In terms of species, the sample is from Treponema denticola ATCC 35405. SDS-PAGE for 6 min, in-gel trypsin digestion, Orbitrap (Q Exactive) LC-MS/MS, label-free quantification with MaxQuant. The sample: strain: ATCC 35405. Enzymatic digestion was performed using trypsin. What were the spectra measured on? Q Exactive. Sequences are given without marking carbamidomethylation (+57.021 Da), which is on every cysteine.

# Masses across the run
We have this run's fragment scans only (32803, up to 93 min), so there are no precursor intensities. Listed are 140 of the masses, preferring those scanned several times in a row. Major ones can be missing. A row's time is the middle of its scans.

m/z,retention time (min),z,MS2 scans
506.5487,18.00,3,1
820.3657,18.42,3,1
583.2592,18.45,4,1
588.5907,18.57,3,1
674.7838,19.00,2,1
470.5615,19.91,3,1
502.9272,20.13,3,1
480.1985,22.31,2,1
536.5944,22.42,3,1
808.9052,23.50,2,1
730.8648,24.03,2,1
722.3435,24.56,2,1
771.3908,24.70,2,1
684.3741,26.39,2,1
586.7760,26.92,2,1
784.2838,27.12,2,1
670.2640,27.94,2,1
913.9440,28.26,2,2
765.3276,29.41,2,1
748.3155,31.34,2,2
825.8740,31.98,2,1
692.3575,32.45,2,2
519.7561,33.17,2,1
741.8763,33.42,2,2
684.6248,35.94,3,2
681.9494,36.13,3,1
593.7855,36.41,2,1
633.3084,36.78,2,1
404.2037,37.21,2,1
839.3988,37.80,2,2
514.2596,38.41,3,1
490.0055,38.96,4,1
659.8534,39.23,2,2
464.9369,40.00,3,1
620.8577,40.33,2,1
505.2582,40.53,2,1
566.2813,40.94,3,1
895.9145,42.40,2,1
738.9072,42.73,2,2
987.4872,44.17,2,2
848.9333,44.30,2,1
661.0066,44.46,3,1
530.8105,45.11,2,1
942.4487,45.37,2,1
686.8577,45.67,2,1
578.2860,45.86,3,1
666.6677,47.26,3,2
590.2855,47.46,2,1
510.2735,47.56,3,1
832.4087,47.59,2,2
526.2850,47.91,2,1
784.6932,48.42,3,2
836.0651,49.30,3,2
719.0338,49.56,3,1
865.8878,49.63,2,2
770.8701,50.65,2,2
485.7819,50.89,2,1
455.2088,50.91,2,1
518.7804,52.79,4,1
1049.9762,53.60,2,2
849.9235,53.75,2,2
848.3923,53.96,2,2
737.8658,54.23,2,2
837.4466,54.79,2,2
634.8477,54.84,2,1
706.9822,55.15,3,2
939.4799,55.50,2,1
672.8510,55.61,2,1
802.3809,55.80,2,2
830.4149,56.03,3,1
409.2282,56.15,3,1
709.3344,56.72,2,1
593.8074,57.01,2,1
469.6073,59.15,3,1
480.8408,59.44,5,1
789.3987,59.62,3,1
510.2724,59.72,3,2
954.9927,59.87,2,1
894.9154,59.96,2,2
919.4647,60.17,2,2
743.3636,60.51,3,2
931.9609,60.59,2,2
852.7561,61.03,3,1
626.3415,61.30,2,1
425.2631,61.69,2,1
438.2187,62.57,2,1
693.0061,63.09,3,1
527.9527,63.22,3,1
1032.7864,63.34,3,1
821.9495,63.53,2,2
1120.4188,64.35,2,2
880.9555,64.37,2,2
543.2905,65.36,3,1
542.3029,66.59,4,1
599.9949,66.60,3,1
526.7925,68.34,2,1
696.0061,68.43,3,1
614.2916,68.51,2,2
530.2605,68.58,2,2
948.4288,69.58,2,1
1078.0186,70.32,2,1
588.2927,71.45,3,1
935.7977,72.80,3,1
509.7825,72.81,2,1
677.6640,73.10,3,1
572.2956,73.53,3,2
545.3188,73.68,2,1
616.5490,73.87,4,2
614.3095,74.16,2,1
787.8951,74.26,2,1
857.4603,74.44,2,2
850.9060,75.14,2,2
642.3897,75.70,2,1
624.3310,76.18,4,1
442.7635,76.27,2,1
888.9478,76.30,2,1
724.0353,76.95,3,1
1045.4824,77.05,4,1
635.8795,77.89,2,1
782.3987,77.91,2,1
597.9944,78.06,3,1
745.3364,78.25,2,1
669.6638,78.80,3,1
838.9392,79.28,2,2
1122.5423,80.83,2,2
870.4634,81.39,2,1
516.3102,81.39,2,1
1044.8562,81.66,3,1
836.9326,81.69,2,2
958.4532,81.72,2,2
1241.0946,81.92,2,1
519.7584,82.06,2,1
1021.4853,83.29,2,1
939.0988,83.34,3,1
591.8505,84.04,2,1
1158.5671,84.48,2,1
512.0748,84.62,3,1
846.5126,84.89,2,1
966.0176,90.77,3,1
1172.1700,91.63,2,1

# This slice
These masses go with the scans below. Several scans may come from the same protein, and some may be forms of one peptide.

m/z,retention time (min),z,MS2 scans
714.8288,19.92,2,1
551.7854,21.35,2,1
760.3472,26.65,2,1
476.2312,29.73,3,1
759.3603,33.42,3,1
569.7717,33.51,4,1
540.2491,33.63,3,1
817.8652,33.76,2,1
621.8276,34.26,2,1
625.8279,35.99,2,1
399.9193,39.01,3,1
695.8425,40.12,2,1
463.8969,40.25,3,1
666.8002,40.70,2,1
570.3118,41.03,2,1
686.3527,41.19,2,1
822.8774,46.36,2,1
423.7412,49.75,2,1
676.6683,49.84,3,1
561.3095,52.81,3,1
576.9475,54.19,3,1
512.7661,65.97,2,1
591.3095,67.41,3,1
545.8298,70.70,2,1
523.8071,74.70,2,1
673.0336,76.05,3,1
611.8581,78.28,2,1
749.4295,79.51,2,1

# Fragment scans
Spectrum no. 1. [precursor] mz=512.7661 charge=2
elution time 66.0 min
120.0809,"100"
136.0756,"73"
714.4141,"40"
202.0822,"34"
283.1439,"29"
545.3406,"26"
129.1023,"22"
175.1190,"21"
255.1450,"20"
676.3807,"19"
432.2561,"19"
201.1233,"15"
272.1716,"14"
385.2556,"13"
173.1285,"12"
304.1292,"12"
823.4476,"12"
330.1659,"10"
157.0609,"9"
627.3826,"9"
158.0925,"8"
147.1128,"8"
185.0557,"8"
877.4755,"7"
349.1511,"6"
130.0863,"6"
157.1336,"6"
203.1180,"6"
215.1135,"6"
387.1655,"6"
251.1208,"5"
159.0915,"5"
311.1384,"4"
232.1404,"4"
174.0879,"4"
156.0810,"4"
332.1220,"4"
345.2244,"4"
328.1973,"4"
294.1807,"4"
Interpretation: SNFMLSLGR
Posterior probability: 0.99
Alternative assignments: none
Source protein: Uncharacterized protein (TDE_0515, Q73QC8)
Identified fragments: 120.08 imm(F), 202.08 b2+, 545.34 y5+, 175.12 y1+, 676.38 y6+, 432.26 y4+, 201.12 internal LS, 173.13 internal LS-CO, 823.45 y7+, 158.09 y1-NH3+, 185.06 b2-NH3+, 349.15 b3+, 215.11 y2-NH3+, 232.14 y2+, 174.09 a2+, 332.12 b3-NH3+, 345.22 y3+, 328.20 y3-NH3+
Likely co-fragmented peptide: FYSLEIPR, 2+, precursor 512.78. Ions: 272.17 y2+, 311.14 b2+, 385.26 y3+, 627.38 y5+, 714.41 y6+, 877.48 y7+

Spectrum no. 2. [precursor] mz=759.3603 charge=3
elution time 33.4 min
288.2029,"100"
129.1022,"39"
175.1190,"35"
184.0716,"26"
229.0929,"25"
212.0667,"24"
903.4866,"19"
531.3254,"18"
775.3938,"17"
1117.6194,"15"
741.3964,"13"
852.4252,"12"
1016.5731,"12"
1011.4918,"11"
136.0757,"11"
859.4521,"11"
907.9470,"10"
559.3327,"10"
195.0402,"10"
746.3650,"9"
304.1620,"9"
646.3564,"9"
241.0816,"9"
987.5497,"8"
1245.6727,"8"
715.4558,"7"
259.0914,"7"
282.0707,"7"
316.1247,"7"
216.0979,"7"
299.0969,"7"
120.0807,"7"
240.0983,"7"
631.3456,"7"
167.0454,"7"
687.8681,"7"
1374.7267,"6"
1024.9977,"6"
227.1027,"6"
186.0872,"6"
Interpretation: NNSEQAEEEQTLKEDKDLR
Posterior probability: 0.99
Alternative assignments: none
Source protein: RNA-binding protein KhpB (khpB, Q73JM2)
Identified fragments: 288.20 y2+, 175.12 y1+, 229.09 b2+, 212.07 b2-NH3+, 903.49 y7+, 531.33 y4+, 775.39 y6+, 1117.62 y9+, 852.43 y14++, 1016.57 y8+, 907.95 y15-NH3++, 646.36 y5+, 241.08 internal EE-H2O, 1245.67 y10+, 259.09 internal EE, 316.12 b3+, 299.10 b3-NH3+, 687.87 y11++, 1374.73 y11+

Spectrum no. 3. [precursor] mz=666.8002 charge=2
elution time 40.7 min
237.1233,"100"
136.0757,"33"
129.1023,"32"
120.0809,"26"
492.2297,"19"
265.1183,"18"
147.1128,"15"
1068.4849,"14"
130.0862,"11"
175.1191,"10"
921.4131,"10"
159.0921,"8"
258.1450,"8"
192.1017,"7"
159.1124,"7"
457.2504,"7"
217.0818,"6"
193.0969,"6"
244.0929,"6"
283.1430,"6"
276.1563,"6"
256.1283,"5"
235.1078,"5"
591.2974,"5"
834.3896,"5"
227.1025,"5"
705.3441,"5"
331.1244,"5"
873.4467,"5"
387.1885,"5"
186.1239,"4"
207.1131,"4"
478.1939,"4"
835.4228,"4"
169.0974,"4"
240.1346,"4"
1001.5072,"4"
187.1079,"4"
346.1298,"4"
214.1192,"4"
Interpretation: TYFSENVSEEK
Posterior probability: 0.99
Alternative assignments: none
Source protein: Oligopeptide/dipeptide ABC transporter, permease protein (TDE_1274, Q73N81)
Identified fragments: 237.12 a2+, 136.08 imm(Y), 129.10 y1-H2O+, 120.08 imm(F), 492.23 y4+, 265.12 b2+, 147.11 y1+, 1068.48 y9+, 130.09 y1-NH3+, 921.41 y8+, 258.15 y2-H2O+, 159.11 internal VS-CO, 217.08 internal SE, 244.09 internal EN, 276.16 y2+, 235.11 internal FS, 591.30 y5+, 834.39 y7+, 705.34 y6+, 331.12 internal SEN, 387.19 y3-H2O+, 186.12 internal NV-CO, 207.11 internal FS-CO, 478.19 internal FSEN, 169.10 internal VS-H2O, 187.11 internal VS, 214.12 internal NV

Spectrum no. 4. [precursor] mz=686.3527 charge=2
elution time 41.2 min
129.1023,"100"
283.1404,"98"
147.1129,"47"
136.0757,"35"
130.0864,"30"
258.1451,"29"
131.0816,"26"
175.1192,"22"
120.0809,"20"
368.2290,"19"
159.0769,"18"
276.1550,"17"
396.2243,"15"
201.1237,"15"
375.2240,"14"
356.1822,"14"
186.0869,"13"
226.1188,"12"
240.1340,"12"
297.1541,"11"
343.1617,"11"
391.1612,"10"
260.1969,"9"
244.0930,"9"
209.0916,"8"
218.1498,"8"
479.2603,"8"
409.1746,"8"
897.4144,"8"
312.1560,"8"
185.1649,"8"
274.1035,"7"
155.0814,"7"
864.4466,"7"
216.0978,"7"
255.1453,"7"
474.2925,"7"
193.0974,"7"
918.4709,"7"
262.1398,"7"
Interpretation: KNTYFNEVVEK isolated at M+1
Posterior probability: 0.99
Alternative assignments: none
Source protein: Oligopeptide/dipeptide ABC transporter, permease protein (TDE_1274, Q73N81)
Identified fragments: 129.10 y1-H2O+, 147.11 y1+, 136.08 imm(Y), 130.09 y1-NH3+, 258.15 y2-H2O+, 120.08 imm(F), 276.16 y2+, 375.22 y3+, 226.12 b2-NH3+, 343.16 internal NEV, 391.16 internal FNE, 897.41 b7+, 864.45 y7+, 474.29 y4+

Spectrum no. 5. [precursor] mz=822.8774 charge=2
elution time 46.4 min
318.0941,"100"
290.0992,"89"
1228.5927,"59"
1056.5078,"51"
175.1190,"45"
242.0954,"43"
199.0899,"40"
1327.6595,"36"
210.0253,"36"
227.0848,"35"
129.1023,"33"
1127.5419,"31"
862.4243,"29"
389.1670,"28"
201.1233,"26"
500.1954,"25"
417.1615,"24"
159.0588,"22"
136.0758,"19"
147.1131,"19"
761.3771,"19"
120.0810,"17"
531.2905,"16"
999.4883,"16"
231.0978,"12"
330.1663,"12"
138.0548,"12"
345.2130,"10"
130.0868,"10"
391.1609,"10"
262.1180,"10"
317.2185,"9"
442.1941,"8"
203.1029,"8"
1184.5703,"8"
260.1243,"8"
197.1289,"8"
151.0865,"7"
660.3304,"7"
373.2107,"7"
Interpretation: (+26)-CMVTAGHTTEQLDR
Posterior probability: 0.80
Alternative assignments: none
Source protein: 8-amino-7-oxononanoate synthase (TDE_2194, Q73KM3), if the peptide is right
Identified fragments: 318.09 b2+, 290.10 a2+, 1228.59 y11+, 1056.51 y9+, 175.12 y1+, 1327.66 y12+, 1127.54 y10+, 862.42 y7+, 389.17 a3+, 201.12 internal VT, 500.20 b4-H2O+, 417.16 b3+, 159.06 a1+, 761.38 y6+, 531.29 y4+, 999.49 y8+, 231.10 internal TE, 203.10 internal TT, 660.33 y5+

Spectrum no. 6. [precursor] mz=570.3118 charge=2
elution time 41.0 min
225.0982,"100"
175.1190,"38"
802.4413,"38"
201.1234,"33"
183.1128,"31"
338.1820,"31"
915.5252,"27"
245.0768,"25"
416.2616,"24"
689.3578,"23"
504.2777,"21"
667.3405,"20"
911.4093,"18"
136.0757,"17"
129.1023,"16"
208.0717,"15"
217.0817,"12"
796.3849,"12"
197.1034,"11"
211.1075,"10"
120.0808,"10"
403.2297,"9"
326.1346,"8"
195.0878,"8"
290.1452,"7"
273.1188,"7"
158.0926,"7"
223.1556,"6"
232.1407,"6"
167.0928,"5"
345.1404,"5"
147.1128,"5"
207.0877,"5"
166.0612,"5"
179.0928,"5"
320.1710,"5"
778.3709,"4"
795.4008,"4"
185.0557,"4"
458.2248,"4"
Interpretation: SHILGTDAIGR
Posterior probability: 0.99
Alternative assignments: none
Source protein: Oligopeptide/dipeptide ABC transporter, permease protein (TDE_1274, Q73N81)
Identified fragments: 225.10 b2+, 175.12 y1+, 802.44 y8+, 338.18 b3+, 915.53 y9+, 416.26 y4+, 689.36 y7+, 217.08 internal TD, 197.10 a2+, 158.09 y1-NH3+, 232.14 y2+, 345.14 internal GTDA, 207.09 b2-H2O+, 320.17 b3-H2O+, 795.40 b8+

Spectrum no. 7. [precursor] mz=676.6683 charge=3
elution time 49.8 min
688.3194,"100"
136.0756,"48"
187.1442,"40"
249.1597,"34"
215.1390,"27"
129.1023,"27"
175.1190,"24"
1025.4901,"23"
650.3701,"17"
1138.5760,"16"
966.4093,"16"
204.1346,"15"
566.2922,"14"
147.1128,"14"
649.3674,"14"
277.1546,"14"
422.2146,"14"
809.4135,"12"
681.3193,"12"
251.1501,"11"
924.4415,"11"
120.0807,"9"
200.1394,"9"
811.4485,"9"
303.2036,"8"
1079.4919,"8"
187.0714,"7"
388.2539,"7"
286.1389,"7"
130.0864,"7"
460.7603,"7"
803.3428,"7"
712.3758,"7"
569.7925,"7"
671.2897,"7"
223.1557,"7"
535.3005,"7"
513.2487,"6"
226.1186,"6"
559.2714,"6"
Interpretation: YLIHGQVHIYDPQQCR isolated at M+1
Posterior probability: 0.99
Alternative assignments: none
Source protein: Calcineurin-like phosphoesterase domain-containing protein (TDE_1124, Q73NM8)
Identified fragments: 688.32 y5+, 136.08 imm(Y), 249.16 a2+, 175.12 y1+, 966.41 y7+, 277.15 b2+, 422.21 internal HGQV, 251.15 internal IH, 811.45 b7+, 1079.49 y8+, 803.34 y6+, 712.38 b6+, 671.29 y5-NH3+, 223.16 internal IH-CO, 226.12 internal PQ

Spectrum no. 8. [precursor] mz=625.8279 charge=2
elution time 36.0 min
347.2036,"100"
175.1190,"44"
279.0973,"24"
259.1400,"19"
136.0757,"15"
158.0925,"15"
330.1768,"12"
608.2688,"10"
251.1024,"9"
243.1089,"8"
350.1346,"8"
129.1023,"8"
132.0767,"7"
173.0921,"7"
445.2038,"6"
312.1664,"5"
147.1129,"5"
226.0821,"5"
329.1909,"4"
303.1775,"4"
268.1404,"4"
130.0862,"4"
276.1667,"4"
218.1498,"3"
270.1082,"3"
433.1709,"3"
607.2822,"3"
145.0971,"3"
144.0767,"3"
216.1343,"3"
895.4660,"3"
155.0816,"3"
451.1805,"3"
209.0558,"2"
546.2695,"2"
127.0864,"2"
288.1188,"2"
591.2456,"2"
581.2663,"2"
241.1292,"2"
Interpretation: NQIYYTHALK
Posterior probability: 0.90
Alternative assignments: none
Source protein: Oligopeptide/dipeptide ABC transporter, permease protein (TDE_1275, Q73N80)
Identified fragments: 136.08 imm(Y), 243.11 b2+, 129.10 y1-H2O+, 147.11 y1+, 226.08 b2-NH3+, 130.09 y1-NH3+, 276.17 y5-H2O++, 895.47 y7+

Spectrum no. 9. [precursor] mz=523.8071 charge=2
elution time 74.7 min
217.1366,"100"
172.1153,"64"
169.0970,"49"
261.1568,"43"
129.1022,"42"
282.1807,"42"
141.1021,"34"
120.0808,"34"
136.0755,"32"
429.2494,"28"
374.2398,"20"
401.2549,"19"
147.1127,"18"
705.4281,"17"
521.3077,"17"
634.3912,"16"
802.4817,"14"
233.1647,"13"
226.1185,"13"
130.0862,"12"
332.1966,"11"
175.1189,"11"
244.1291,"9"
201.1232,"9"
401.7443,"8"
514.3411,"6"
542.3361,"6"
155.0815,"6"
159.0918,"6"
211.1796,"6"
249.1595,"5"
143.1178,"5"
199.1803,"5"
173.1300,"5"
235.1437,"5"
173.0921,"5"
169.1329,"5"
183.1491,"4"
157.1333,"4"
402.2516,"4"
Interpretation: MIPALFLNK
Posterior probability: 0.99
Alternative assignments: none
Source protein: Calcineurin-like phosphoesterase domain-containing protein (TDE_1124, Q73NM8)
Identified fragments: 217.14 a2+, 169.10 internal PA, 261.16 y2+, 129.10 y1-H2O+, 282.18 internal IPA, 141.10 internal PA-CO, 120.08 imm(F), 429.25 internal PALF, 374.24 y3+, 147.11 y1+, 705.43 y6+, 521.31 y4+, 634.39 y5+, 802.48 y7+, 130.09 y1-NH3+, 332.20 internal ALF, 244.13 y2-NH3+, 401.74 y7++, 542.34 internal PALFL

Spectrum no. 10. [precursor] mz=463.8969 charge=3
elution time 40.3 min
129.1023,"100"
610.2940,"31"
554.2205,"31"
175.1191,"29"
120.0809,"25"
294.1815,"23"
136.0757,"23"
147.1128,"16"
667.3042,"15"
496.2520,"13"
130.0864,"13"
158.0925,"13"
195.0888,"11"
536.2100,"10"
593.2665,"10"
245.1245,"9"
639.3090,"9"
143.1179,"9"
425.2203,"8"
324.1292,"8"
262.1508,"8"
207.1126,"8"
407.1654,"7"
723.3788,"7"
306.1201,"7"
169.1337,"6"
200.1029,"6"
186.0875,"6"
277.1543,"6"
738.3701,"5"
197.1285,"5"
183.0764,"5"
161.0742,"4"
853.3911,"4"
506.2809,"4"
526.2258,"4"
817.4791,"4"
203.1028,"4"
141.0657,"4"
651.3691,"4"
Interpretation: HGETEIINAYSR
Posterior probability: 0.99
Alternative assignments: none
Source protein: Calcineurin-like phosphoesterase domain-containing protein (TDE_1124, Q73NM8)
Identified fragments: 610.29 y5+, 554.22 b5+, 175.12 y1+, 136.08 imm(Y), 667.30 b6+, 496.25 y4+, 158.09 y1-NH3+, 195.09 b2+, 536.21 b5-H2O+, 593.27 y5-NH3+, 245.12 y2-NH3+, 639.31 a6+, 324.13 b3+, 262.15 y2+, 407.17 b4-H2O+, 723.38 y6+, 306.12 b3-H2O+, 186.09 internal NA, 526.23 a5+

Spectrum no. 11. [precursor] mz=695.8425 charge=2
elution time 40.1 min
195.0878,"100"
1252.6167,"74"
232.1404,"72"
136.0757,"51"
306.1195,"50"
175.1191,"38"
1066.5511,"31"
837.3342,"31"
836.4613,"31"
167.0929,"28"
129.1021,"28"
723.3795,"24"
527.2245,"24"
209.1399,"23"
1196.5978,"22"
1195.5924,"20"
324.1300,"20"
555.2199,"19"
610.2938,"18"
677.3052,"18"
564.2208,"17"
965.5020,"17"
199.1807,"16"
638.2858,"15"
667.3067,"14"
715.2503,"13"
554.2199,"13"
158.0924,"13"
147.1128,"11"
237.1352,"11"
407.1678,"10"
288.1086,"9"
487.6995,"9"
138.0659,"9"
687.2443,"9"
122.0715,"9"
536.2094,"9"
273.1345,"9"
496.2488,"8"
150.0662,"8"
Interpretation: HGETEIINAYSR isolated at M+1
Posterior probability: 0.99
Alternative assignments: none
Source protein: Calcineurin-like phosphoesterase domain-containing protein (TDE_1124, Q73NM8)
Identified fragments: 195.09 b2+, 1252.62 y11+, 136.08 imm(Y), 306.12 b3-H2O+, 175.12 y1+, 1066.55 y9+, 836.46 y7+, 167.09 a2+, 723.38 y6+, 1196.60 y10+ isotope, 1195.59 y10+, 324.13 b3+, 555.22 b5+ isotope, 610.29 y5+, 965.50 y8+, 667.31 b6+, 554.22 b5+, 158.09 y1-NH3+, 407.17 b4-H2O+, 536.21 b5-H2O+, 496.25 y4+

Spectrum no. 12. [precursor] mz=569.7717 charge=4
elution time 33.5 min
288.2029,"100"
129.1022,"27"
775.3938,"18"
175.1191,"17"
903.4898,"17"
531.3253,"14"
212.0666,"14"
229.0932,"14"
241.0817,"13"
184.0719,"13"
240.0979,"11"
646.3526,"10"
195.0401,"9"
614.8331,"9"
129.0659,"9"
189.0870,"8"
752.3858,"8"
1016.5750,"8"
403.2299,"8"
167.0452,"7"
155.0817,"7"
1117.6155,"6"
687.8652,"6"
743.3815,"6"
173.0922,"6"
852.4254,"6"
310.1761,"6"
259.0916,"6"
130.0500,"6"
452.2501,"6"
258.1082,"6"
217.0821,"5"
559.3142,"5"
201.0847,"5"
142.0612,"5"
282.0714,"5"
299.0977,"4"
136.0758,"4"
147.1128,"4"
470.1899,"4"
The same neutral mass as scan 2, at another charge and at about the same time. Shared peaks include scan 2's y4+, y5+, y6+, y7+, y8+, y9+, y11++ and y14++.
Interpretation: NNSEQAEEEQTLKEDKDLR
Posterior probability: 0.99
Alternative assignments: none
Source protein: RNA-binding protein KhpB (khpB, Q73JM2)
Identified fragments: 288.20 y2+, 775.39 y6+, 175.12 y1+, 903.49 y7+, 531.33 y4+, 212.07 b2-NH3+, 229.09 b2+, 241.08 internal EE-H2O, 240.10 internal EQ-H2O, 646.35 y5+, 614.83 y10-NH3++, 189.09 internal SE-CO, 752.39 y12++, 1016.58 y8+, 403.23 y3+, 1117.62 y9+, 687.87 y11++, 743.38 y12-H2O++, 852.43 y14++, 259.09 internal EE, 452.25 y7++, 258.11 internal EQ, 217.08 internal SE, 559.31 y9++, 299.10 b3-NH3+

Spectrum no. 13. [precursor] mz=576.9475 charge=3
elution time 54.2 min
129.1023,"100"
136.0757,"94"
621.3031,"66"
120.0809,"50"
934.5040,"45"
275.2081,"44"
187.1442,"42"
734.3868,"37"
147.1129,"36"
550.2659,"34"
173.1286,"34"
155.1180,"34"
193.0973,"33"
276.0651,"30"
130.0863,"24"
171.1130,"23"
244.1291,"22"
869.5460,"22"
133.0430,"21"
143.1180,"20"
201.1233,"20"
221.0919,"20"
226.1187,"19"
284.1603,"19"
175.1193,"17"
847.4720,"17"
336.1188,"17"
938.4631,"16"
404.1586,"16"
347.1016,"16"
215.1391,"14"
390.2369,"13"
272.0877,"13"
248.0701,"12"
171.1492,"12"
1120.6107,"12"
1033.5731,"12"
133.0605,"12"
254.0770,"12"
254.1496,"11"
Interpretation: IGYDCSVSLIACDKK
Posterior probability: 0.99
Alternative assignments: none
Source protein: RNA-binding protein KhpB (khpB, Q73JM2)
Identified fragments: 129.10 y1-H2O+, 136.08 imm(Y), 621.30 y5+, 934.50 y8+, 275.21 y2+, 734.39 y6+, 147.11 y1+, 550.27 y4+, 173.13 internal SL-CO, 193.10 internal GY-CO, 276.07 internal DC, 130.09 y1-NH3+, 171.11 b2+, 244.13 internal DK, 133.04 imm(C(cam)), 143.12 a2+, 201.12 internal SL, 221.09 internal GY, 847.47 y7+, 336.12 internal GYD, 404.16 internal CDK, 347.10 internal ACD, 390.24 y3+, 248.07 internal CS, 1120.61 y10+, 1033.57 y9+

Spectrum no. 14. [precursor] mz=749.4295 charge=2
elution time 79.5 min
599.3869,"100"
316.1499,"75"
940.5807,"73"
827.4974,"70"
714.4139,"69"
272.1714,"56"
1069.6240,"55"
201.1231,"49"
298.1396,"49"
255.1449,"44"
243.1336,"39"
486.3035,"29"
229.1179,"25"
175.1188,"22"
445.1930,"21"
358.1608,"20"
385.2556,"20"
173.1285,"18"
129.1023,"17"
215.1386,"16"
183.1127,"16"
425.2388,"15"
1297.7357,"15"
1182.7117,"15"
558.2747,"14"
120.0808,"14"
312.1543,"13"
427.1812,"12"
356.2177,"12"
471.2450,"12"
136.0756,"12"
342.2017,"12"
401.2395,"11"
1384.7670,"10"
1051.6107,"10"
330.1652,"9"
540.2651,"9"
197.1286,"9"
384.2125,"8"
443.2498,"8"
Interpretation: LSDLELLDITLPR
Posterior probability: 0.99
Alternative assignments: none
Source protein: Uncharacterized protein (TDE_0515, Q73QC8)
Identified fragments: 599.39 y5+, 316.15 b3+, 940.58 y8+, 827.50 y7+, 714.41 y6+, 272.17 y2+, 1069.62 y9+, 201.12 b2+, 298.14 b3-H2O+, 255.14 y2-NH3+, 243.13 internal LE, 486.30 y4+, 229.12 internal DL, 175.12 y1+, 445.19 internal SDLE, 358.16 internal DLE, 385.26 y3+, 173.13 a2+, 215.14 internal IT, 183.11 b2-H2O+, 1297.74 y11+, 1182.71 y10+, 558.27 b5+, 312.15 internal DIT-H2O, 356.22 internal LEL, 471.25 internal DLEL, 342.20 internal LLD, 1384.77 y12+, 1051.61 y9-H2O+, 330.17 internal DIT, 540.27 b5-H2O+, 197.13 internal IT-H2O, 443.25 internal LDIT

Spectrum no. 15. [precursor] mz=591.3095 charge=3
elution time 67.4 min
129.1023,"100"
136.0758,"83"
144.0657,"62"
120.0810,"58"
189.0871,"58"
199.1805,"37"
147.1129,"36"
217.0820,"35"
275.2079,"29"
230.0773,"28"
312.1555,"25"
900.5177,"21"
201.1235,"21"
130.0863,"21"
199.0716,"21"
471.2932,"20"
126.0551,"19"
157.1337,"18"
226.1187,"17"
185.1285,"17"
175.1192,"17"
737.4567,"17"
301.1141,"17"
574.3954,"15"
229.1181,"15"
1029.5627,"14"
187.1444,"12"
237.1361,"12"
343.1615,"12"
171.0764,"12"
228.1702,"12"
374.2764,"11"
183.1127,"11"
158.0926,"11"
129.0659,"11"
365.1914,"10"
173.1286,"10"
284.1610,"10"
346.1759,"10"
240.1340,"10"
Interpretation: DTIIDNAEYYSLVKK
Posterior probability: 0.99
Alternative assignments: none
Source protein: Capsular polysaccharide biosynthesis protein (TDE_1437, Q73MS0)
Identified fragments: 129.10 y1-H2O+, 136.08 imm(Y), 189.09 a2+, 147.11 y1+, 217.08 b2+, 275.21 y2+, 312.16 b3-H2O+, 900.52 y7+, 130.09 y1-NH3+, 199.07 b2-H2O+, 737.46 y6+, 301.11 internal DNA, 574.40 y5+, 1029.56 y8+, 343.16 internal IDN, 374.28 y3+

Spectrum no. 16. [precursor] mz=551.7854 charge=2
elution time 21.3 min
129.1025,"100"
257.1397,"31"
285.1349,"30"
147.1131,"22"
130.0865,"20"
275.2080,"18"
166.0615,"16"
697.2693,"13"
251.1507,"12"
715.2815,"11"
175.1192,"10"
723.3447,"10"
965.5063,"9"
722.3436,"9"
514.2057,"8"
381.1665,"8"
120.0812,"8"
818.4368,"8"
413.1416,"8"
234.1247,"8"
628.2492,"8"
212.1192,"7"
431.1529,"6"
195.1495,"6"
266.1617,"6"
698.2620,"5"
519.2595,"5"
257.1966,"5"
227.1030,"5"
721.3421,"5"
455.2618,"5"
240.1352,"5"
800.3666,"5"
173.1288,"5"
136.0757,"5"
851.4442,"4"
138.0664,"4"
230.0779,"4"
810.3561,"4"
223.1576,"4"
Interpretation: HFNDNSIKK
Posterior probability: 0.99
Alternative assignments: none
Source protein: Capsular polysaccharide biosynthesis protein (TDE_1437, Q73MS0)
Identified fragments: 129.10 y1-H2O+, 257.14 a2+, 285.13 b2+, 147.11 y1+, 130.09 y1-NH3+, 275.21 y2+, 697.27 b6-H2O+, 715.28 b6+, 965.51 y8+, 514.21 b4+, 381.17 b3-H2O+, 120.08 imm(F), 818.44 y7+, 628.25 b5+, 431.15 internal NDNS, 257.20 y2-H2O+, 230.08 internal ND, 810.36 b7-H2O+

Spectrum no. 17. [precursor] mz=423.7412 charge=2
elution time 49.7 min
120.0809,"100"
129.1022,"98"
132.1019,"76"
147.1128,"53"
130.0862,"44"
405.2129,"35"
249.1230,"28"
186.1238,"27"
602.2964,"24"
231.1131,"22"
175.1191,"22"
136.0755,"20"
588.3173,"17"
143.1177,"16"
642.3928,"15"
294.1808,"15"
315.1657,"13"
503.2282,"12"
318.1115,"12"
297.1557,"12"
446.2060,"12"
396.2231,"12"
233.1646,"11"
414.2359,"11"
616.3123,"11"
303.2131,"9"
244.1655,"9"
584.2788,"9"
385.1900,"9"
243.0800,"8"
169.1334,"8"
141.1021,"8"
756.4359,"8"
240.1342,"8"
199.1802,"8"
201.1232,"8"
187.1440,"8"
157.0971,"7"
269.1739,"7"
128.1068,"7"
Interpretation: VGKEMGII
Posterior probability: 0.99
Alternative assignments: none
Source protein: 8-amino-7-oxononanoate synthase (TDE_2194, Q73KM3)
Identified fragments: 129.10 a2+, 132.10 y1+, 602.30 b6+, 315.17 internal GKE, 318.11 internal EMG, 297.16 internal GKE-H2O, 446.21 internal GKEM, 396.22 b4-H2O+, 414.24 b4+, 584.28 b6-H2O+, 157.10 b2+

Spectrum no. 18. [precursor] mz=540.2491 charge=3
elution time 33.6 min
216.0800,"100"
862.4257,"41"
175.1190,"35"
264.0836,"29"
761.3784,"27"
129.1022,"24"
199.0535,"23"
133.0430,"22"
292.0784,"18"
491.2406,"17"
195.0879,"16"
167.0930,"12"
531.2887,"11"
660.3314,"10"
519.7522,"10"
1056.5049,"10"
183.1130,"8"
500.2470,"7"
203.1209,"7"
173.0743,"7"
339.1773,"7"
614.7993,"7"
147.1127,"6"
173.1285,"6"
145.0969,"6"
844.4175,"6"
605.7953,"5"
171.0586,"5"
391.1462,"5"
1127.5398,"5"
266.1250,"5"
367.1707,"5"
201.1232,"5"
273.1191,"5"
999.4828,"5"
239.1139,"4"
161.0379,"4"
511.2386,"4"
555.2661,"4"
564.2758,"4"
Interpretation: CMVTAGHTTEQLDR
Posterior probability: 0.99
Alternative assignments: none
Source protein: 8-amino-7-oxononanoate synthase (TDE_2194, Q73KM3)
Identified fragments: 862.43 y7+, 175.12 y1+, 264.08 a2+, 761.38 y6+, 133.04 a1+, 292.08 b2+, 491.24 y8-H2O++, 195.09 internal GH, 167.09 internal GH-CO, 531.29 y4+, 660.33 y5+, 519.75 y9-H2O++, 1056.50 y9+, 183.11 internal VT-H2O, 500.25 y8++, 614.80 y11++, 173.13 internal VT-CO, 844.42 y7-H2O+, 605.80 y11-H2O++, 391.15 b3+, 1127.54 y10+, 266.13 internal AGH, 367.17 internal TAGH, 201.12 internal VT, 273.12 y2-NH3+, 999.48 y8+, 239.11 internal HT, 555.27 y10-H2O++, 564.28 y10++

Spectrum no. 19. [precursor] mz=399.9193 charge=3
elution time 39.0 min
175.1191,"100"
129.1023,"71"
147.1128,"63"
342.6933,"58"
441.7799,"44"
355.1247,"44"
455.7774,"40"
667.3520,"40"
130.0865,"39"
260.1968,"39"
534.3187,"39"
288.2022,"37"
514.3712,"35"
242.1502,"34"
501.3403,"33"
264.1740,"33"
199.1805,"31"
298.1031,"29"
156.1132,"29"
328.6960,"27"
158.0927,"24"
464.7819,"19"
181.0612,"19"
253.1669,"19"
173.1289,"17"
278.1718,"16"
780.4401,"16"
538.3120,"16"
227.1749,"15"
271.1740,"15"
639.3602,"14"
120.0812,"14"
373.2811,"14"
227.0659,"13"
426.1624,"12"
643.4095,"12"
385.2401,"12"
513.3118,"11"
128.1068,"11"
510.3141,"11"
Interpretation: IRREELLIR
Posterior probability: 0.99
Alternative assignments: none
Source protein: RNA-binding protein KhpB (khpB, Q73JM2)
Identified fragments: 175.12 y1+, 342.69 b5++, 455.78 b7++, 667.35 b5-NH3+, 534.32 y8-NH3++, 288.20 y2+, 514.37 y4+, 199.18 internal LL-CO, 158.09 y1-NH3+, 464.78 y7++, 253.17 b2-NH3+, 278.17 b4++, 780.44 b6-NH3+, 538.31 b4-NH3+, 227.17 internal LL, 271.17 y2-NH3+, 643.41 y5+

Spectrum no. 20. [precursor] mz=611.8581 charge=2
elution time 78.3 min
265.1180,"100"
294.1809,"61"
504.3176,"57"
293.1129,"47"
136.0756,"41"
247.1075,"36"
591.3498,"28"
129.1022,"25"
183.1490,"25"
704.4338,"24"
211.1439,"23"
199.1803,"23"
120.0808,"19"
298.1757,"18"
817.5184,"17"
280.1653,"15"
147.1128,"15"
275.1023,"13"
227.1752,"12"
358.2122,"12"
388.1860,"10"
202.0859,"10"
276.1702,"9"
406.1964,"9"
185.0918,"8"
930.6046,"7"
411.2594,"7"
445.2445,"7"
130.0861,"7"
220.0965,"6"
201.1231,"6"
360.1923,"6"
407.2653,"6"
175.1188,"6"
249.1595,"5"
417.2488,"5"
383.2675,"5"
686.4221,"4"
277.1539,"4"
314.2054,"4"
Interpretation: EYLILSPIFK
Posterior probability: 0.99
Alternative assignments: none
Source protein: Uncharacterized protein (TDE_0515, Q73QC8)
Identified fragments: 265.12 a2+, 294.18 y2+, 504.32 y4+, 293.11 b2+, 136.08 imm(Y), 591.35 y5+, 129.10 y1-H2O+, 183.15 internal PI-CO, 704.43 y6+, 211.14 internal PI, 199.18 internal LI-CO, 120.08 imm(F), 298.18 internal LSP, 817.52 y7+, 280.17 internal LSP-H2O, 147.11 y1+, 275.10 b2-H2O+, 227.18 internal LI, 358.21 internal PIF, 388.19 b3-H2O+, 276.17 y2-H2O+, 406.20 b3+, 185.09 internal SP, 930.60 y8+, 411.26 internal ILSP, 445.24 internal SPIF, 130.09 y1-NH3+, 201.12 internal LS, 407.27 y3+, 686.42 y6-H2O+, 277.15 y2-NH3+, 314.21 internal ILS

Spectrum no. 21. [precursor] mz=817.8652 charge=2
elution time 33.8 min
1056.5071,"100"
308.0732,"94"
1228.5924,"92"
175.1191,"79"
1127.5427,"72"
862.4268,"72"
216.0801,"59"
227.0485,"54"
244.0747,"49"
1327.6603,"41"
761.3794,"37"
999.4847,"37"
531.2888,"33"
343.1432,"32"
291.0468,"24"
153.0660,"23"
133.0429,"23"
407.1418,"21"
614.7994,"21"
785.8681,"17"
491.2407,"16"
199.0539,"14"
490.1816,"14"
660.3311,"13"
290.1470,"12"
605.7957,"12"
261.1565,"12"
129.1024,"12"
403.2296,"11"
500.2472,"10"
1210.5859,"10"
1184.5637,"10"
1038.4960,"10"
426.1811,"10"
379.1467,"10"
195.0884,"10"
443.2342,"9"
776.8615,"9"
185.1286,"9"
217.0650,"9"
Relative to scan 18, the neutral mass is about 15.99 Da heavier. Shared peaks include scan 18's y5+, y6+, y7+, y8+, y8++, y9+, y10+ and y11++. Moved by the same mass: scan 18's b2+ to 308.07, b3+ to 407.14.
Interpretation: CM(ox)VTAGHTTEQLDR
Posterior probability: 0.99
Alternative assignments: none
Source protein: 8-amino-7-oxononanoate synthase (TDE_2194, Q73KM3)
Identified fragments: 1056.51 y9+, 308.07 b2+, 1228.59 y11+, 175.12 y1+, 1127.54 y10+, 862.43 y7+, 244.07 b2-CH4SO+, 1327.66 y12+, 761.38 y6+, 999.48 y8+, 531.29 y4+, 343.14 b3-CH4SO+, 133.04 a1+, 407.14 b3+, 614.80 y11++, 785.87 prec-CH4SO++, 491.24 y8-H2O++, 490.18 b4-H2O+, 660.33 y5+, 290.15 y2+, 605.80 y11-H2O++, 403.23 y3+, 500.25 y8++, 1210.59 y11-H2O+, 1038.50 y9-H2O+, 379.15 a3+, 195.09 internal GH

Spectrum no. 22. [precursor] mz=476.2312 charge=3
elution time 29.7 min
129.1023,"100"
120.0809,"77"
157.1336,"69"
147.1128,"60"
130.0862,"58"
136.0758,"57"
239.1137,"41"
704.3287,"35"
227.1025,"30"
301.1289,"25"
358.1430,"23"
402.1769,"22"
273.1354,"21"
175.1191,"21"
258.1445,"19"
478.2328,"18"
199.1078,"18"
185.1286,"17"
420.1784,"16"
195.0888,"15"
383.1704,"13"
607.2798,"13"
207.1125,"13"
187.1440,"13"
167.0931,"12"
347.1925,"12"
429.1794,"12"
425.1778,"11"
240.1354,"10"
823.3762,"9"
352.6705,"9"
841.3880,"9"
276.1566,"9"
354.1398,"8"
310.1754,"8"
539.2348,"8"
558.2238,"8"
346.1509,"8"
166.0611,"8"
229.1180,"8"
Interpretation: ALTHYHPEMAEK
Posterior probability: 0.99
Alternative assignments: none
Source protein: Calcineurin-like phosphoesterase domain-containing protein (TDE_1124, Q73NM8)
Identified fragments: 129.10 y1-H2O+, 157.13 a2+, 147.11 y1+, 130.09 y1-NH3+, 136.08 imm(Y), 239.11 internal TH, 704.33 y6+, 227.10 internal PE, 301.13 internal HY, 358.14 internal PEM, 402.18 internal THY, 273.14 internal HY-CO, 258.14 y2-H2O+, 478.23 y4+, 199.11 internal PE-CO, 185.13 b2+, 607.28 y5+, 347.19 y3+, 429.18 internal PEMA, 823.38 y7-H2O+, 352.67 y6++, 841.39 y7+, 276.16 y2+, 539.23 internal THYH, 558.22 internal PEMAE

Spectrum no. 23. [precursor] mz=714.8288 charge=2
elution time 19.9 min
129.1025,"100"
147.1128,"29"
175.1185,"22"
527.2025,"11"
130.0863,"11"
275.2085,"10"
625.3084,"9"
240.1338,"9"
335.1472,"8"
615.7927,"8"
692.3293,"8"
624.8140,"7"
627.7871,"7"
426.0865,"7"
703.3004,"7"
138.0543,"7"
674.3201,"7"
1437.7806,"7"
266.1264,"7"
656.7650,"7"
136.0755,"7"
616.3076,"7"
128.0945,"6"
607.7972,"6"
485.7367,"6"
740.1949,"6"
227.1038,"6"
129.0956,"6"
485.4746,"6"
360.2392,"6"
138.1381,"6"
Interpretation: unknown

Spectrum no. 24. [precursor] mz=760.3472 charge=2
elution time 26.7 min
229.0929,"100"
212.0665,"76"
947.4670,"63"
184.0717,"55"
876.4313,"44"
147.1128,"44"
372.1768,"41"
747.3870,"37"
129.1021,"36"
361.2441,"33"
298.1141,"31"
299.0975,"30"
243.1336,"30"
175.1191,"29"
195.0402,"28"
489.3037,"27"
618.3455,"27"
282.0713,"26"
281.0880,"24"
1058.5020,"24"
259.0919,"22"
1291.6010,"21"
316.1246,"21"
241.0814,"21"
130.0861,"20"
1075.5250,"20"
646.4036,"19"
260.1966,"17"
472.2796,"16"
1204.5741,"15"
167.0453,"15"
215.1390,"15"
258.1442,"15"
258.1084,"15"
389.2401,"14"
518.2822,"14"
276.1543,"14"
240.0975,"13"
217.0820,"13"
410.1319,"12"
Against scan 12, this peptide measures about 756.38 Da lighter. Recurring here: scan 12's b2+. Shifted by that mass: that scan's y7+ to 147.11 (y1+ here), y8+ to 260.20 (y2+ here), y9+ to 361.24 (y3+ here).
Interpretation: NNSEQAEEEQTLK
Posterior probability: 0.99
Alternative assignments: none
Source protein: RNA-binding protein KhpB (khpB, Q73JM2)
Identified fragments: 229.09 b2+, 212.07 b2-NH3+, 947.47 y8+, 876.43 y7+, 147.11 y1+, 747.39 y6+, 129.10 y1-H2O+, 361.24 y3+, 298.11 b3-H2O+, 299.10 b3-NH3+, 489.30 y4+, 618.35 y5+, 1058.50 y9-NH3+, 259.09 internal EE, 1291.60 y11+, 316.12 b3+, 241.08 internal EE-H2O, 130.09 y1-NH3+, 1075.53 y9+, 260.20 y2+, 472.28 y4-NH3+, 1204.57 y10+, 215.14 internal TL, 258.11 internal EQ, 240.10 internal EQ-H2O, 217.08 internal SE

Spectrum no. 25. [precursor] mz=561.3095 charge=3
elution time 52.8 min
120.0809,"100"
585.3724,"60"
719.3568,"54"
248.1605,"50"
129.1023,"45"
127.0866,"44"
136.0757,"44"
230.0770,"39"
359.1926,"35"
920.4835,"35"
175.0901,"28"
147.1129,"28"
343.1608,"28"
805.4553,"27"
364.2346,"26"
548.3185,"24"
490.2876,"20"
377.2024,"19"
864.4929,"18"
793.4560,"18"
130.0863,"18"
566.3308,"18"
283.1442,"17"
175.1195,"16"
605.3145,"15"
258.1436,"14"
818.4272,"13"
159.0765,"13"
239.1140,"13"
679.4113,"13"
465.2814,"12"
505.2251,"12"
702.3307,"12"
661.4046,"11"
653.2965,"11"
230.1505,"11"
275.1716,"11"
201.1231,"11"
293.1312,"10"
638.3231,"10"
Interpretation: IIHTTLNAVNDIETK
Posterior probability: 0.99
Alternative assignments: none
Source protein: RNA-binding protein KhpB (khpB, Q73JM2)
Identified fragments: 719.36 y6+, 248.16 y2+, 129.10 y1-H2O+, 230.08 internal ND, 359.19 y3-H2O+, 147.11 y1+, 343.16 internal NDI, 364.23 b3+, 548.32 b5-H2O+, 490.29 y4+, 377.20 y3+, 864.49 b8+, 793.46 b7+, 130.09 y1-NH3+, 566.33 b5+, 605.31 y5+, 818.43 y7+, 239.11 internal HT, 679.41 b6+, 465.28 b4+, 702.33 y6-NH3+, 661.40 b6-H2O+, 230.15 y2-H2O+

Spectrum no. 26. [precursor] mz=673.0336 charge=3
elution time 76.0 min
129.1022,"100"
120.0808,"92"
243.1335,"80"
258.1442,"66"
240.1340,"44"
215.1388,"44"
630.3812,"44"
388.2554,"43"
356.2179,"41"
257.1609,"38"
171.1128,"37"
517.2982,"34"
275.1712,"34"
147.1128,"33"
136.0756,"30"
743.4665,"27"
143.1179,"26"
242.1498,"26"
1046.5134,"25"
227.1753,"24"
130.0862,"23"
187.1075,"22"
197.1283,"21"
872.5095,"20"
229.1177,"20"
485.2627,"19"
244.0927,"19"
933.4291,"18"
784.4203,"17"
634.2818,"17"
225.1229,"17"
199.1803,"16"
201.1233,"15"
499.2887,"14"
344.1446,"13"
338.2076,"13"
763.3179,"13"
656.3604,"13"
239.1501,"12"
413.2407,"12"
Interpretation: LGLEKDQFDVEILEIQK
Posterior probability: 0.99
Alternative assignments: none
Source protein: RNA-binding protein KhpB (khpB, Q73JM2)
Identified fragments: 129.10 y1-H2O+, 120.08 imm(F), 243.13 internal LE, 258.14 y2-NH3+, 215.14 internal LE-CO, 630.38 y5+, 388.26 y3+, 356.22 internal EIL, 257.16 y2-H2O+, 171.11 b2+, 517.30 y4+, 275.17 y2+, 147.11 y1+, 743.47 y6+, 143.12 a2+, 242.15 internal IQ, 1046.51 b9+, 227.18 internal IL, 130.09 y1-NH3+, 872.51 y7+, 229.12 internal VE, 485.26 internal EILE, 244.09 internal DQ, 784.42 b7+, 225.12 internal LE-H2O, 199.18 internal IL-CO, 201.12 internal VE-CO, 499.29 y4-H2O+, 344.14 internal DVE, 338.21 internal EIL-H2O, 656.36 b6+, 413.24 b4+

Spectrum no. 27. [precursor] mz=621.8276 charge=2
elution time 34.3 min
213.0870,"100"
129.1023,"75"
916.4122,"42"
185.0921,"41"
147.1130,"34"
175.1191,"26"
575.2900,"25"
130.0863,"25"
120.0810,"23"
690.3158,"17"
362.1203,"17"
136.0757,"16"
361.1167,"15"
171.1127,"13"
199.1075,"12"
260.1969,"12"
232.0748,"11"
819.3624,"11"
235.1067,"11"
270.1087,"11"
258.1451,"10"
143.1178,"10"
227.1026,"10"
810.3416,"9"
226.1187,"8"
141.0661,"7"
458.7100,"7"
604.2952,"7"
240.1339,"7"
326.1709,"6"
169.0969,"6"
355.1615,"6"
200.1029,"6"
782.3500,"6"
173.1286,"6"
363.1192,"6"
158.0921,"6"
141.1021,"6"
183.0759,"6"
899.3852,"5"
Interpretation: KSNQGTYIGFK
Posterior probability: 0.60
Alternative assignments: none
Source protein: Calcineurin-like phosphoesterase domain-containing protein (TDE_1124, Q73NM8), if the peptide is right
Identified fragments: 129.10 y1-H2O+, 147.11 y1+, 130.09 y1-NH3+, 120.08 imm(F), 136.08 imm(Y), 199.11 b2-NH3+

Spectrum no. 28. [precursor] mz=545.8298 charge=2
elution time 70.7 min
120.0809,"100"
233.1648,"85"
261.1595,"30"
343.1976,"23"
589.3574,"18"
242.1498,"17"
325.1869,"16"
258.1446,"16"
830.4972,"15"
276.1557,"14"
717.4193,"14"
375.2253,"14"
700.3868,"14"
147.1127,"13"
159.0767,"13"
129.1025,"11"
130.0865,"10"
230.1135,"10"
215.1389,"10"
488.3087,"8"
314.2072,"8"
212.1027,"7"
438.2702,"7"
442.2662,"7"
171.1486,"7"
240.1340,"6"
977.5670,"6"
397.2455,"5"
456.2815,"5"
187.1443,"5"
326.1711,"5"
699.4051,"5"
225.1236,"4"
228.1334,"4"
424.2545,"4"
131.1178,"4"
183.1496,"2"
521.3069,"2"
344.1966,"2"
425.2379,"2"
Interpretation: LFIQTLVEK
Posterior probability: 0.99
Alternative assignments: none
Source protein: RNA-binding protein KhpB (khpB, Q73JM2)
Identified fragments: 120.08 imm(F), 233.16 a2+, 261.16 b2+, 343.20 internal IQT, 589.36 y5+, 242.15 internal IQ, 325.19 internal IQT-H2O, 258.14 y2-H2O+, 830.50 y7+, 276.16 y2+, 717.42 y6+, 375.23 y3+, 700.39 y6-NH3+, 147.11 y1+, 129.10 y1-H2O+, 130.09 y1-NH3+, 230.11 internal QT, 215.14 internal TL, 488.31 y4+, 314.21 internal TLV, 212.10 internal QT-H2O, 442.27 internal QTLV, 977.57 y8+, 456.28 internal IQTL, 187.14 internal TL-CO, 699.41 b6-NH3+

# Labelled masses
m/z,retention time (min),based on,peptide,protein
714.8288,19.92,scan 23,unknown,-
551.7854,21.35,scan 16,HFNDNSIKK,Capsular polysaccharide biosynthesis protein (Q73MS0)
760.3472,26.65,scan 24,NNSEQAEEEQTLK,khpB
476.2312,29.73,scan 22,ALTHYHPEMAEK,Calcineurin-like phosphoesterase domain-containing protein (Q73NM8)
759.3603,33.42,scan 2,NNSEQAEEEQTLKEDKDLR,khpB
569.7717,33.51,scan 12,NNSEQAEEEQTLKEDKDLR,khpB
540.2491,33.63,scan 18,CMVTAGHTTEQLDR,TDE_2194
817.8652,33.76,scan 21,CM(ox)VTAGHTTEQLDR,TDE_2194
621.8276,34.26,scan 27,KSNQGTYIGFK (uncertain),"Calcineurin-like phosphoesterase domain-containing protein (Q73NM8), if the peptide is right"
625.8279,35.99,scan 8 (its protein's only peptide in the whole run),NQIYYTHALK,"Oligopeptide/dipeptide ABC transporter, permease protein (Q73N80) (rests on one peptide)"
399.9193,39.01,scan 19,IRREELLIR,khpB
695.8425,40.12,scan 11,HGETEIINAYSR isolated at M+1,Calcineurin-like phosphoesterase domain-containing protein (Q73NM8)
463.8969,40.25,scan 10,HGETEIINAYSR,Calcineurin-like phosphoesterase domain-containing protein (Q73NM8)
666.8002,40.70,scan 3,TYFSENVSEEK,"Oligopeptide/dipeptide ABC transporter, permease protein (Q73N81)"
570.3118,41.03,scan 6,SHILGTDAIGR,"Oligopeptide/dipeptide ABC transporter, permease protein (Q73N81)"
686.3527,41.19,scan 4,KNTYFNEVVEK isolated at M+1,"Oligopeptide/dipeptide ABC transporter, permease protein (Q73N81)"
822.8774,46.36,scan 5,(+26)-CMVTAGHTTEQLDR (uncertain),"TDE_2194, if the peptide is right"
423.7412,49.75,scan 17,VGKEMGII,TDE_2194
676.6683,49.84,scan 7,YLIHGQVHIYDPQQCR isolated at M+1,Calcineurin-like phosphoesterase domain-containing protein (Q73NM8)
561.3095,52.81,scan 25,IIHTTLNAVNDIETK,khpB
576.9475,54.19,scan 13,IGYDCSVSLIACDKK,khpB
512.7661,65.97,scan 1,SNFMLSLGR,Uncharacterized protein (Q73QC8)
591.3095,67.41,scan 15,DTIIDNAEYYSLVKK,Capsular polysaccharide biosynthesis protein (Q73MS0)
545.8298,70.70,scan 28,LFIQTLVEK,khpB
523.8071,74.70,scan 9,MIPALFLNK,Calcineurin-like phosphoesterase domain-containing protein (Q73NM8)
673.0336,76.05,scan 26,LGLEKDQFDVEILEIQK,khpB
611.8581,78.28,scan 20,EYLILSPIFK,Uncharacterized protein (Q73QC8)
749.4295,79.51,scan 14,LSDLELLDITLPR,Uncharacterized protein (Q73QC8)

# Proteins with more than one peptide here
- Scans 1, 14 and 20: 3 peptides of Uncharacterized protein (TDE_0515, Q73QC8). These scans cover residues 178-186, 272-281 and 294-306 of its 337 residues.
- Scans 2, 12, 13, 19, 24, 25, 26 and 28: 7 peptides of RNA-binding protein KhpB (khpB, Q73JM2). These scans cover residues 21-37, 62-80, 94-117, 169-177 and 205-219 of its 236 residues.
- Scans 3, 4 and 6: 3 peptides of Oligopeptide/dipeptide ABC transporter, permease protein (TDE_1274, Q73N81). These scans cover residues 10-31 and 78-88 of its 305 residues.
- Scans 7, 9, 10, 11 and 22: 4 peptides of Calcineurin-like phosphoesterase domain-containing protein (TDE_1124, Q73NM8). These scans cover residues 63-74, 137-145, 189-204 and 208-219 of its 225 residues. Scan 27 may belong here too.
- Scans 15 and 16: 2 peptides of Capsular polysaccharide biosynthesis protein (TDE_1437, Q73MS0). These scans cover residues 146-154 and 242-256 of its 324 residues.
- Scans 17, 18 and 21: 2 peptides of 8-amino-7-oxononanoate synthase (TDE_2194, Q73KM3). These scans cover residues 367-380 and 388-395 of its 395 residues. Scan 5 may belong here too.